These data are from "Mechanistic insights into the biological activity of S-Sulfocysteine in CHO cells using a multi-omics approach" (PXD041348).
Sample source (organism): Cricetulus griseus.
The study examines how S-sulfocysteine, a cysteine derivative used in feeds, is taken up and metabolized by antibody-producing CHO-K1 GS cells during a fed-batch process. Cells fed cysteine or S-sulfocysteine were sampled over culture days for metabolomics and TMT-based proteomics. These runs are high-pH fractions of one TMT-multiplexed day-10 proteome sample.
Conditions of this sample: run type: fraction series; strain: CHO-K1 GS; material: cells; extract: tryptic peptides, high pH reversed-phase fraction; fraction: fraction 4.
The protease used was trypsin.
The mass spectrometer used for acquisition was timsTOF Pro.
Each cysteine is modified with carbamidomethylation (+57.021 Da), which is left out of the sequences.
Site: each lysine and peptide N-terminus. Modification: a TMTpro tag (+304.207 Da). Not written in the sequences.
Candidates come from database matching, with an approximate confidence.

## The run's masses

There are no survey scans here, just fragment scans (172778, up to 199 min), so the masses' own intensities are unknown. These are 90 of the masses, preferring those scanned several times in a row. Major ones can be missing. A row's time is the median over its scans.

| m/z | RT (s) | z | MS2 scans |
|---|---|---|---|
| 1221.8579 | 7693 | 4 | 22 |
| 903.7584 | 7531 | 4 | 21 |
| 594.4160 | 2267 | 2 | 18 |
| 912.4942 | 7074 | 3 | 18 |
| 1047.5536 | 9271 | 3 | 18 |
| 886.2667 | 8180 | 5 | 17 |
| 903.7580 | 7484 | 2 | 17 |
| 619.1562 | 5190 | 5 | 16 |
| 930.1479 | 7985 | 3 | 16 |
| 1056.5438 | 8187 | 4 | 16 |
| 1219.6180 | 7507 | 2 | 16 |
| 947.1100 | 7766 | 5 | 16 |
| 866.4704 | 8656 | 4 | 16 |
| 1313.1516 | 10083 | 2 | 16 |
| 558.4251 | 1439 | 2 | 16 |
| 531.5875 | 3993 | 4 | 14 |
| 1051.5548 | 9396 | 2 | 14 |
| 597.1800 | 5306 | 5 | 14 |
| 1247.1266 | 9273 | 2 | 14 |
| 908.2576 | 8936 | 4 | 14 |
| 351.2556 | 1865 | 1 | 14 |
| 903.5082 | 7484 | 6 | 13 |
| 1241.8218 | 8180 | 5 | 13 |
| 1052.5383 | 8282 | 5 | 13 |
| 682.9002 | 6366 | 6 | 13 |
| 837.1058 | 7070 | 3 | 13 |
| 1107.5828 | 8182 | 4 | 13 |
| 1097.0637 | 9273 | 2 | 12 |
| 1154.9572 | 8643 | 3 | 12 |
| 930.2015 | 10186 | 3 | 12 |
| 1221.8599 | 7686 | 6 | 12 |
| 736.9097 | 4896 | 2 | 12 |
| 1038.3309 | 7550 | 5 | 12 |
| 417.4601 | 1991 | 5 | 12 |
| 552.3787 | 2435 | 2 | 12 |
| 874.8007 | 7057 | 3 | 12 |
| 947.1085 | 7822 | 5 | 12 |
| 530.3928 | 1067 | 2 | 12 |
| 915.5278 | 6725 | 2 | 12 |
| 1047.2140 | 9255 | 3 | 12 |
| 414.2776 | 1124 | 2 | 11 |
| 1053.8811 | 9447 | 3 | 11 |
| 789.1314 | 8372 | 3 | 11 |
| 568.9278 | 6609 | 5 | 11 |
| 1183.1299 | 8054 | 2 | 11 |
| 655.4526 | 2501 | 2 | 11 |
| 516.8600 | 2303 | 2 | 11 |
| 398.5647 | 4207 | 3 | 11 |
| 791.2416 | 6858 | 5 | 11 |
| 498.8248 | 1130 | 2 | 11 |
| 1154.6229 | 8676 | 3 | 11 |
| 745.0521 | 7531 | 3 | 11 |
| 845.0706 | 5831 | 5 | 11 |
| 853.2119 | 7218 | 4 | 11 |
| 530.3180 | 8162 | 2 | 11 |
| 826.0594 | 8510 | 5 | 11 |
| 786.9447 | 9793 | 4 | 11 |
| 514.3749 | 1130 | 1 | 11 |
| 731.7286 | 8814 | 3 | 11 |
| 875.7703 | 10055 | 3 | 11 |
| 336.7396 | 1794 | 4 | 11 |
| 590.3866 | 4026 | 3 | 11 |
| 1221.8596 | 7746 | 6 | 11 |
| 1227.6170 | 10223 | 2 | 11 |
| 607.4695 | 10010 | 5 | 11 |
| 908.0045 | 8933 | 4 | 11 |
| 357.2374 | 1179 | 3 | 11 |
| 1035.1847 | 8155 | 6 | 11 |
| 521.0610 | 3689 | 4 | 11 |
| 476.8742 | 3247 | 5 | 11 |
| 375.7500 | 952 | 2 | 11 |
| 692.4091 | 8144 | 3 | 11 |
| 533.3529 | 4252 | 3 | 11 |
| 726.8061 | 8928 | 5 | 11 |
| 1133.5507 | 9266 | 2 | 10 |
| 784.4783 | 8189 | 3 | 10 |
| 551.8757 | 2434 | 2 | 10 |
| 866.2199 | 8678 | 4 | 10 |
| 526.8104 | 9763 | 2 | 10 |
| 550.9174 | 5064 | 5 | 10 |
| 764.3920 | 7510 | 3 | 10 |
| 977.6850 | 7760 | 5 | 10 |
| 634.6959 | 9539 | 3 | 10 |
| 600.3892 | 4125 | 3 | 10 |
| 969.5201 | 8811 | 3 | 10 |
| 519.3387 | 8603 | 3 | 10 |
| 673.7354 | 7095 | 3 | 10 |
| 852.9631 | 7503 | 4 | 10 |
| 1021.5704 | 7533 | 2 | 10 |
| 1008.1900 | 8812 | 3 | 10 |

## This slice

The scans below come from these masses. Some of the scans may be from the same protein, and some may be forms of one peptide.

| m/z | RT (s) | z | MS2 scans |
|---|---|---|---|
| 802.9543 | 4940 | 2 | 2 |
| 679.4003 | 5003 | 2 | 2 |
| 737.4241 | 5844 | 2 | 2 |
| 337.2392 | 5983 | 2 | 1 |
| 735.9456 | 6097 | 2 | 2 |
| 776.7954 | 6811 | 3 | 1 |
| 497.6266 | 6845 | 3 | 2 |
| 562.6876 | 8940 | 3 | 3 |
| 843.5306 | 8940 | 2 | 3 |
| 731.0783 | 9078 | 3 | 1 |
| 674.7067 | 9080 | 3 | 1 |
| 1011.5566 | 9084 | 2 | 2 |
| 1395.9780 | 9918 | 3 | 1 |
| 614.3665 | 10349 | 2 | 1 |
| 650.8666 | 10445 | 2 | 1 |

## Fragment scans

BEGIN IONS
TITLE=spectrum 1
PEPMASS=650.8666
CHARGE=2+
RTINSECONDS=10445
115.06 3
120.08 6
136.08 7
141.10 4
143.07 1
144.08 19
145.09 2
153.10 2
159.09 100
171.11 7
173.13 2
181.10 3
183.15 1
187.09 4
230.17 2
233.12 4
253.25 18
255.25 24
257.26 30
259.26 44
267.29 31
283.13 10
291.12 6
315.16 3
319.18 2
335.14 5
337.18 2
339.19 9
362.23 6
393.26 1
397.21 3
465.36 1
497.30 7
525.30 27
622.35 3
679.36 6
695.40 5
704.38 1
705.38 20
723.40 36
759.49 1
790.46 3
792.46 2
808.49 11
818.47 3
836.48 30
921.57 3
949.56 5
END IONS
Top hit: GYPTLLWF, probability 0.98
Peak identities: imm F = 120.08, imm Y = 136.08, imm W = 159.09, a2 = 497.30, b2 = 525.30, b3 = 622.35, a4 = 695.40, b4-H2O = 705.38, b4 = 723.40, a5 = 808.49, b5-H2O = 818.47, b5 = 836.48, a6 = 921.57, b6 = 949.56

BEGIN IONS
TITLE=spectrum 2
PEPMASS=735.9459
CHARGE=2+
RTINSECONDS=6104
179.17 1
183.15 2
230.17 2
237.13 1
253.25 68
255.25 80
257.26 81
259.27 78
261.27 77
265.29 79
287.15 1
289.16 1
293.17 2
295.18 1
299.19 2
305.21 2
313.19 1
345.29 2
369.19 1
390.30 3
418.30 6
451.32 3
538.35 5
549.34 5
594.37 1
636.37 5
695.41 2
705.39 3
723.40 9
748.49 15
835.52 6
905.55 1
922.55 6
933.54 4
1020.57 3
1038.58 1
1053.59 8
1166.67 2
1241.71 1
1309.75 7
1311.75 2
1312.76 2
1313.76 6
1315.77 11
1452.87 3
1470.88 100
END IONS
Top hit: IMSSPLSK, probability 0.90
Peak identities: intact tag = 305.21, a1 = 390.30, b1 = 418.30, y1 = 451.32, y2 = 538.35, b2 = 549.34, b3 = 636.37, a4 = 695.41, b4-H2O = 705.39, b4 = 723.40, y4 = 748.49, y5 = 835.52, a6 = 905.55, y6 = 922.55, b6 = 933.54, b7 = 1020.57, y7 = 1053.59, prec = 1470.88

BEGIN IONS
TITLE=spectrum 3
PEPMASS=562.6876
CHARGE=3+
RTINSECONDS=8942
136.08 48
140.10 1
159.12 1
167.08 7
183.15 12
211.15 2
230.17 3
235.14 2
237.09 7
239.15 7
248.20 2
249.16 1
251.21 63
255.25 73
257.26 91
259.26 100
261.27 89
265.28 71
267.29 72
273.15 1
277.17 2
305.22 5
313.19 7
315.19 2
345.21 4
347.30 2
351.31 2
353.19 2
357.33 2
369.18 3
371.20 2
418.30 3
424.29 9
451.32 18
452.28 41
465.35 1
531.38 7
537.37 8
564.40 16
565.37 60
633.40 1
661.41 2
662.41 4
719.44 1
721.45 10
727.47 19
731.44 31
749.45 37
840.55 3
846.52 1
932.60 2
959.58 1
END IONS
Top hit: FLPSPLYLK, probability 0.99
Peak identities: imm Y = 136.08, intact tag = 305.22, a1 = 424.29, y1 = 451.32, b1 = 452.28, a2 = 537.37, y2 = 564.40, b2 = 565.37, b3 = 662.41, a4 = 721.45, y3 = 727.47, b4-H2O = 731.44, b4 = 749.45, y4 = 840.55, b6 = 959.58

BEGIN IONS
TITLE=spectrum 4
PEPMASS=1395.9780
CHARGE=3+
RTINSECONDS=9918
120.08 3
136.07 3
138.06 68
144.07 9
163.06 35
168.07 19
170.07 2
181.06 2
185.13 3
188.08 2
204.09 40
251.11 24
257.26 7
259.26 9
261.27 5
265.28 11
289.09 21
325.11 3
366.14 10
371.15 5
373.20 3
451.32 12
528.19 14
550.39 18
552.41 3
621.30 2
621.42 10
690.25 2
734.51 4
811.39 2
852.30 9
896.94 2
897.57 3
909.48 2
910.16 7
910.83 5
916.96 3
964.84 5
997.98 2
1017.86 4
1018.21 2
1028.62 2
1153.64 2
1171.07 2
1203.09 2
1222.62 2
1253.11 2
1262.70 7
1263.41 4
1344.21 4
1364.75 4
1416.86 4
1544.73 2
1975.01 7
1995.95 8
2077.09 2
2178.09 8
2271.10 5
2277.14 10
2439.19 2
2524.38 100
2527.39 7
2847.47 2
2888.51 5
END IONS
Top hit: LWN(+1864.63)STFLEEYIAVK, probability 0.90
Peak identities: imm F = 120.08, ox HexNAc fragment = 138.06, ox HexNAc fragment = 144.07, ox HexNAc-2H2O = 168.07, IA internal = 185.13, ox HexNAc = 204.09, ox HexHexNAc = 366.14, y1 = 451.32, ox Hex2HexNAc = 528.19, y2 = 550.39, y3 = 621.42, y4 = 734.51, y5 = 897.57, Y4^3 = 1017.86, Y1^2 = 1262.70, Y1 = 2524.38

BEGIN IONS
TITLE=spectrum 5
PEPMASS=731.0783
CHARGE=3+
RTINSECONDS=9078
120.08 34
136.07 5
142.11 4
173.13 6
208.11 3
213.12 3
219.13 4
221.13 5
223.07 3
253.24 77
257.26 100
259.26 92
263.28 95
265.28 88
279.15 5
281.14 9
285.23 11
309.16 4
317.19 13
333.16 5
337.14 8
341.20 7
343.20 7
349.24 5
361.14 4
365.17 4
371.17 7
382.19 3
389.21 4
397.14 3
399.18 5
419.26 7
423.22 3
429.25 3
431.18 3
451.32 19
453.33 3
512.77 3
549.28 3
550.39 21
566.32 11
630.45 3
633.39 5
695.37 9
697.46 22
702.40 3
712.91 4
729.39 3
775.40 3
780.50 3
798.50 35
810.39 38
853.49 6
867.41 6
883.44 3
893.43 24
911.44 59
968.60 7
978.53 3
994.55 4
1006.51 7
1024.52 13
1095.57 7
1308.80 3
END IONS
Top hit: NFEDTIAQGITFVK, probability 0.99
Peak identities: imm F = 120.08, b1 = 419.26, y1 = 451.32, y2 = 550.39, b2 = 566.32, b3 = 695.37, y3 = 697.46, y4-H2O = 780.50, y4 = 798.50, b4 = 810.39, a5 = 883.44, b5-H2O = 893.43, b5 = 911.44, y6 = 968.60, b6-H2O = 1006.51, b6 = 1024.52, b7 = 1095.57

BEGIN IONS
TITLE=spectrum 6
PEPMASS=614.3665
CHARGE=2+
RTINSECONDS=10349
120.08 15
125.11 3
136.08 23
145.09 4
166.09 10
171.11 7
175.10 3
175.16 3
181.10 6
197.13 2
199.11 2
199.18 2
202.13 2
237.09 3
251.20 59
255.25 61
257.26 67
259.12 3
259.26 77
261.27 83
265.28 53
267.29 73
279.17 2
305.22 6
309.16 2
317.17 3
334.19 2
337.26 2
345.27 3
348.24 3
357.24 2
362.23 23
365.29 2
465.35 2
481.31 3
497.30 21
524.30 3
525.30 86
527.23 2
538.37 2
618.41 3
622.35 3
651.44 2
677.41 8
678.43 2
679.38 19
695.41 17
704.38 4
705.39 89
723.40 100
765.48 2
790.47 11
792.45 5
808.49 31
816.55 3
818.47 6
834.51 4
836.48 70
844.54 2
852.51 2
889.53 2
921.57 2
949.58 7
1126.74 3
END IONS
Top hit: GYPTLLLF, probability 0.99
Peak identities: imm F = 120.08, imm Y = 136.08, y1 = 166.09, PT-CO internal = 171.11, PT-H2O internal = 181.10, PT internal = 199.11, y2 = 279.17, intact tag = 305.22, b1 = 362.23, a2 = 497.30, b2 = 525.30, b3 = 622.35, a4 = 695.41, b4-H2O = 705.39, b4 = 723.40, a5 = 808.49, b5-H2O = 818.47, b5 = 836.48, b6 = 949.58

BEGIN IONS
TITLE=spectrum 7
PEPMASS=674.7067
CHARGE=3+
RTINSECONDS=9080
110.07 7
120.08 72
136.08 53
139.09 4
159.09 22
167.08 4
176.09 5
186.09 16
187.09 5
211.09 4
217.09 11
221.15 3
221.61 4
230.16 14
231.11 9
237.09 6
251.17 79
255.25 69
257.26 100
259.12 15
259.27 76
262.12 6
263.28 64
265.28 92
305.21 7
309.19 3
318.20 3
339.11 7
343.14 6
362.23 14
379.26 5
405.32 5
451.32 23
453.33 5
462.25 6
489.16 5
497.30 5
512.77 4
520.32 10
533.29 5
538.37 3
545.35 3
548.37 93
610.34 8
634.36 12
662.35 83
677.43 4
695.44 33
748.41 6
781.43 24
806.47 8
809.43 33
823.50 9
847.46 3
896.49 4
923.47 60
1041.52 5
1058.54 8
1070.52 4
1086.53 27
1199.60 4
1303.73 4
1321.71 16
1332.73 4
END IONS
Top hit: GWNFNYLQFPK, probability 0.99
Peak identities: imm F = 120.08, imm Y = 136.08, imm W = 159.09, NF internal = 262.12, intact tag = 305.21, b1 = 362.23, y1 = 451.32, a2 = 520.32, y2 = 548.37, a3 = 634.36, b3 = 662.35, y3 = 695.44, a4 = 781.43, y4-NH3 = 806.47, b4 = 809.43, y4 = 823.50, b5 = 923.47, a6 = 1058.54, b6 = 1086.53, b7 = 1199.60

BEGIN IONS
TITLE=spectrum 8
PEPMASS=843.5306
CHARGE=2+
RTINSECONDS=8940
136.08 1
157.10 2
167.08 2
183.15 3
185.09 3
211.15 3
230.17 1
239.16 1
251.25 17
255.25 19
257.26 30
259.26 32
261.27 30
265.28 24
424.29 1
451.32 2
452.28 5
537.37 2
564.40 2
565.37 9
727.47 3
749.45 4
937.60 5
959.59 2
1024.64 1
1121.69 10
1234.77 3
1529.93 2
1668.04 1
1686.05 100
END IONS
Same neutral mass as scan 3, at another charge and at about the same time. Recurring here: that scan's b1, b2, b4, b6, y1, y2 and y3.
Top hit: FLPSPLYLK, probability 0.99
Peak identities: imm Y = 136.08, a1 = 424.29, y1 = 451.32, b1 = 452.28, a2 = 537.37, y2 = 564.40, b2 = 565.37, y3 = 727.47, b4 = 749.45, y5 = 937.60, b6 = 959.59, y6 = 1024.64, y7 = 1121.69, y8 = 1234.77, prec = 1686.05

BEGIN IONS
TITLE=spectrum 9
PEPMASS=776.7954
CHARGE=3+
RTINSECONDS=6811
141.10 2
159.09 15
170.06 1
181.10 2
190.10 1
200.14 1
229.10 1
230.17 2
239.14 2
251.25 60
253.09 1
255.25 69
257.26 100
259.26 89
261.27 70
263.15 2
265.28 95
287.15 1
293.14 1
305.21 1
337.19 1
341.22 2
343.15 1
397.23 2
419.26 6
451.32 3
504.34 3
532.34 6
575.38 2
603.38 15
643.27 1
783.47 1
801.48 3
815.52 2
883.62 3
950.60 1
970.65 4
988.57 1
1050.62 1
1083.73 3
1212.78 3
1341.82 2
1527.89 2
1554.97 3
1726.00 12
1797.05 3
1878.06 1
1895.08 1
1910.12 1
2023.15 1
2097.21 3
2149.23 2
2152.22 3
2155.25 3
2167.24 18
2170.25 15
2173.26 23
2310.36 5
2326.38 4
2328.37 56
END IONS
Top hit: NLAPTWEELSKK, probability 0.90
Peak identities: imm W = 159.09, intact tag = 305.21, b1 = 419.26, y1 = 451.32, a2 = 504.34, b2 = 532.34, a3 = 575.38, b3 = 603.38, b5-H2O = 783.47, b5 = 801.48, y2 = 883.62, y3 = 970.65, y4 = 1083.73, y5 = 1212.78, y6 = 1341.82, y7 = 1527.89, y9 = 1726.00, y10 = 1797.05, b11 = 1878.06, y11 = 1910.12, prec = 2328.37

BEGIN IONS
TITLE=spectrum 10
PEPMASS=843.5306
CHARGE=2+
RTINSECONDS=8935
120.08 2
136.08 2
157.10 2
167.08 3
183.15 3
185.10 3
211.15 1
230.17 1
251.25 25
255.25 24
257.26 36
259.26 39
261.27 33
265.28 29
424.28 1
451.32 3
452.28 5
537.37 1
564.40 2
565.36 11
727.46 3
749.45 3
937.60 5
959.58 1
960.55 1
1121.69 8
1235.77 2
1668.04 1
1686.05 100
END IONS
The same precursor as scan 8 and at about the same time. The peaks in common include scan 8's b2, b4, b6, y1, y2, y3, y5 and y7.
Top hit: FLPSPLYLK, probability 0.90
Peak identities: imm F = 120.08, imm Y = 136.08, a1 = 424.28, y1 = 451.32, b1 = 452.28, a2 = 537.37, y2 = 564.40, b2 = 565.36, y3 = 727.46, b4 = 749.45, y5 = 937.60, b6 = 959.58, y7 = 1121.69, prec = 1686.05

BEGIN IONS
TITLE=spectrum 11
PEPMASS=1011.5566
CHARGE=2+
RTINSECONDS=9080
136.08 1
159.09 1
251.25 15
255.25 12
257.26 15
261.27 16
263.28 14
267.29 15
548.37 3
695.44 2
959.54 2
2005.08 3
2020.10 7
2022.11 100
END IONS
Top hit: GWNFNYLQFPK, probability 0.60
Peak identities: imm Y = 136.08, imm W = 159.09, y2 = 548.37, y3 = 695.44, prec = 2022.11

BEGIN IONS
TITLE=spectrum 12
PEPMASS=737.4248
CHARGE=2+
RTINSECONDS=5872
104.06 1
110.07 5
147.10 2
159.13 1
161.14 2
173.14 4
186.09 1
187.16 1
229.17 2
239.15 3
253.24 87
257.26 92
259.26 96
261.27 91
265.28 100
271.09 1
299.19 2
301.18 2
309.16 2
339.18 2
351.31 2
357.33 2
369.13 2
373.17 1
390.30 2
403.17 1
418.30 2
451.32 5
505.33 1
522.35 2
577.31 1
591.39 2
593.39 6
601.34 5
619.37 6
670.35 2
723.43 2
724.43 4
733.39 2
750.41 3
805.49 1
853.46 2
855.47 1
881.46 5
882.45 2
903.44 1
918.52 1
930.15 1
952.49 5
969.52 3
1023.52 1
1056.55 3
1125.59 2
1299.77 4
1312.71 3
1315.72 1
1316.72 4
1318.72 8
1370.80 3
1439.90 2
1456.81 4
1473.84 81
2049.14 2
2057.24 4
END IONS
Top hit: LSNMMAAK, probability 0.90
Peak identities: imm M = 104.06, a1 = 390.30, b1 = 418.30, y1 = 451.32, b2 = 505.33, y2 = 522.35, a3 = 591.39, y3 = 593.39, b3 = 619.37, y4 = 724.43, b4-NH3 = 733.39, b4 = 750.41, a5 = 853.46, y5 = 855.47, b5 = 881.46, b6 = 952.49, y6 = 969.52, b7 = 1023.52, y7 = 1056.55, prec = 1473.84

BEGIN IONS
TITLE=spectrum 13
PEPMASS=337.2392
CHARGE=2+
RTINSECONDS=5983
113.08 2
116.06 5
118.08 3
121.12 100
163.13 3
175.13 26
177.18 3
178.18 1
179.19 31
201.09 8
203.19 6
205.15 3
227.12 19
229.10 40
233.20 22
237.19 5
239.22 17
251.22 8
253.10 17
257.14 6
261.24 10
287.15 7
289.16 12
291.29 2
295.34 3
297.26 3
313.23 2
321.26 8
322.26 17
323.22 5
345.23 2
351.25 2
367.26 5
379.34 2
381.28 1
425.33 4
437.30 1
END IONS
Top hit: unknown

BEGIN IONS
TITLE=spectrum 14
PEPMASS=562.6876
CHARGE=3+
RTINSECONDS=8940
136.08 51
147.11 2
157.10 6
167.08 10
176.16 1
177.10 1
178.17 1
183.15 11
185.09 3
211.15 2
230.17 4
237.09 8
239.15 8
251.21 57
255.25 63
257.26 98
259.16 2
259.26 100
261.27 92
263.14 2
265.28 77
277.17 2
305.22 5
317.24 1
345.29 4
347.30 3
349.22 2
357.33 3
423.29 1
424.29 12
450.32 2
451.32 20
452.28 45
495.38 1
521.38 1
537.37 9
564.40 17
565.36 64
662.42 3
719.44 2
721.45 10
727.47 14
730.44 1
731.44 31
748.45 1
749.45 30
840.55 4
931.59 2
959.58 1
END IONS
The same precursor as scan 3 and at about the same time. Recurring here: scan 3's b2, b3, b4, b6, y1, y2, y3 and y4.
Top hit: FLPSPLYLK, probability 0.99
Peak identities: imm Y = 136.08, intact tag = 305.22, a1 = 424.29, y1 = 451.32, b1 = 452.28, a2 = 537.37, y2 = 564.40, b2 = 565.36, b3 = 662.42, a4 = 721.45, y3 = 727.47, b4-H2O = 731.44, b4 = 749.45, y4 = 840.55, a6 = 931.59, b6 = 959.58

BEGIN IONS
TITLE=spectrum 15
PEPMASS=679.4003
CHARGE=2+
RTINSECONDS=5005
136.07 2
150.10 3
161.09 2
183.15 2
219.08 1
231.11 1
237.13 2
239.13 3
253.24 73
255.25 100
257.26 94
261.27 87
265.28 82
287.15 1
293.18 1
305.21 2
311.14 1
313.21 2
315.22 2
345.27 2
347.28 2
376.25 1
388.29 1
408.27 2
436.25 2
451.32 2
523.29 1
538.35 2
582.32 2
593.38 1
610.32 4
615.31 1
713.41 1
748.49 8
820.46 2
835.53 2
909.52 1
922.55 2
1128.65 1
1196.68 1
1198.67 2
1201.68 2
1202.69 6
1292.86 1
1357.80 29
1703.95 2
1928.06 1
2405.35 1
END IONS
Compared with scan 2, the neutral mass is about 113.09 Da lighter. Shared peaks include that scan's y1, y2, y4, y5 and y6. Moved by the same mass: scan 2's b2 to 436.25 (b1 here), b3 to 523.29 (b2 here), b4 to 610.32 (b3 here), b6 to 820.46 (b5 here).
Top hit: MSSPLSK, probability 0.90
Peak identities: b1 = 436.25, y1 = 451.32, b2 = 523.29, y2 = 538.35, a3 = 582.32, b3 = 610.32, y4 = 748.49, b5 = 820.46, y5 = 835.53, y6 = 922.55, prec = 1357.80

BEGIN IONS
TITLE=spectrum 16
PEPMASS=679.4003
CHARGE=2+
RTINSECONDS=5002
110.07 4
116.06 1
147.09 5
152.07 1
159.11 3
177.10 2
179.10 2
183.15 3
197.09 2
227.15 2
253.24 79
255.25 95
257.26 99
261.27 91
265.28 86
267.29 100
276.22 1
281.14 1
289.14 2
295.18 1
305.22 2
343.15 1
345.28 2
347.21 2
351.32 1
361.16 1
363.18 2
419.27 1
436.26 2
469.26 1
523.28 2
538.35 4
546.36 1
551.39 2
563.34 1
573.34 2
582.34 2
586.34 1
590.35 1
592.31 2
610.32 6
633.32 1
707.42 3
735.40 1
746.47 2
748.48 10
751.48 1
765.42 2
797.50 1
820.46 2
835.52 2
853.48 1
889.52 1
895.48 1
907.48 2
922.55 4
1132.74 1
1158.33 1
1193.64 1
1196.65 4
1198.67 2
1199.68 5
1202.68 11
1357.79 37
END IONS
Same precursor as scan 15 and at about the same time. Shared peaks include scan 15's b1, b3, b5, y2, y4, y5 and y6.
Top hit: MSSPLSK, probability 0.90
Peak identities: b1 = 436.26, y2 = 538.35, b3-H2O = 592.31, b3 = 610.32, y4 = 748.48, b5 = 820.46, y5 = 835.52, b6 = 907.48, y6 = 922.55, prec = 1357.79

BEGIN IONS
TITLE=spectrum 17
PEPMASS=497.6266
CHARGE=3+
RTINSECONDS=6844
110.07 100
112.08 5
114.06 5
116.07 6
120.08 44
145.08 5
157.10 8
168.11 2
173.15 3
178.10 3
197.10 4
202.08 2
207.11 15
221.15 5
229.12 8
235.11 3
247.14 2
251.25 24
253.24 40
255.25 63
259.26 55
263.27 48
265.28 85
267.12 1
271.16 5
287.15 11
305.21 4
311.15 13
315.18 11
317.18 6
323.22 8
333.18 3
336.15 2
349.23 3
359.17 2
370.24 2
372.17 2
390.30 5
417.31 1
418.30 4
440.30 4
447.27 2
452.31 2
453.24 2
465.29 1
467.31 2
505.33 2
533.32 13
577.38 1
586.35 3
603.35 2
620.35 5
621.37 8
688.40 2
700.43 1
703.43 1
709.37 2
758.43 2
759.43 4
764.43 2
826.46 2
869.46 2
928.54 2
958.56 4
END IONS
Top hit: unassigned

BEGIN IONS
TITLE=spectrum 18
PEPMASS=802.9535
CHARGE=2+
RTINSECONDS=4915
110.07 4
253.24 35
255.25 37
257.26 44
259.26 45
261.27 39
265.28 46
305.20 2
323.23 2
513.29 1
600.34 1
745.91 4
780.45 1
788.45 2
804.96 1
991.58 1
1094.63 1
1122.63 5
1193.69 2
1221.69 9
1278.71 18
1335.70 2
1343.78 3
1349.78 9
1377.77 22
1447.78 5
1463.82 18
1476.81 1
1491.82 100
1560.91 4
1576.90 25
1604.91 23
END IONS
Top hit: none found

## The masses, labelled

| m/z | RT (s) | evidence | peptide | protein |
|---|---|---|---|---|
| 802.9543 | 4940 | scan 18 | unknown | - |
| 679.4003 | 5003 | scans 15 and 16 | MSSPLSK | Rpl26 |
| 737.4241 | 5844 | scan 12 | LSNMMAAK | Sgpl1 |
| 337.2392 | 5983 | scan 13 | unknown | - |
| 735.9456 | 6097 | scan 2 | IMSSPLSK | Rpl26 |
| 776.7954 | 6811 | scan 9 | NLAPTWEELSKK | Txndc5 |
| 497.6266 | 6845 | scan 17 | unknown | - |
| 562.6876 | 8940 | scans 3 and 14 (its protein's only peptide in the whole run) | FLPSPLYLK | Glutathione S-transferase Mu 4 (G3IKC3) (rests on one peptide) |
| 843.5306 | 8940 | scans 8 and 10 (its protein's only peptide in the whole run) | FLPSPLYLK | Glutathione S-transferase Mu 4 (G3IKC3) (rests on one peptide) |
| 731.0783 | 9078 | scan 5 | NFEDTIAQGITFVK | Txndc5 |
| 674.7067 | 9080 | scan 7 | GWNFNYLQFPK | Sgpl1 |
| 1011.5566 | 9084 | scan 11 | GWNFNYLQFPK (uncertain) | Sgpl1, if the peptide is right |
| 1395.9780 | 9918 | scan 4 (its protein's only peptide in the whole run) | LWN(+1864.63)STFLEEYIAVK | Itga7 (rests on one peptide) |
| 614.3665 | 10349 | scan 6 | GYPTLLLF | Txndc5 |
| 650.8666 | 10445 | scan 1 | GYPTLLWF | Txndc5 |

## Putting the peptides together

- Scans 1, 5, 6 and 9: 4 peptides of Thioredoxin domain-containing protein 5 (Txndc5, A0A8C2N4D5). These scans cover residues 247-254, 316-329, 340-351 and 380-387 of its 417 residues.
- Scans 2, 15 and 16: 2 peptides of Large ribosomal subunit protein uL24 (Rpl26, A0A3L7GMJ6). These scans cover residues 29-36 of its 145 residues.
- Scans 7 and 12: 2 peptides of Sphingosine-1-phosphate lyase 1 (Sgpl1, A0A9J7F126). These scans cover residues 531-549 of its 636 residues. Scan 11 may belong here too.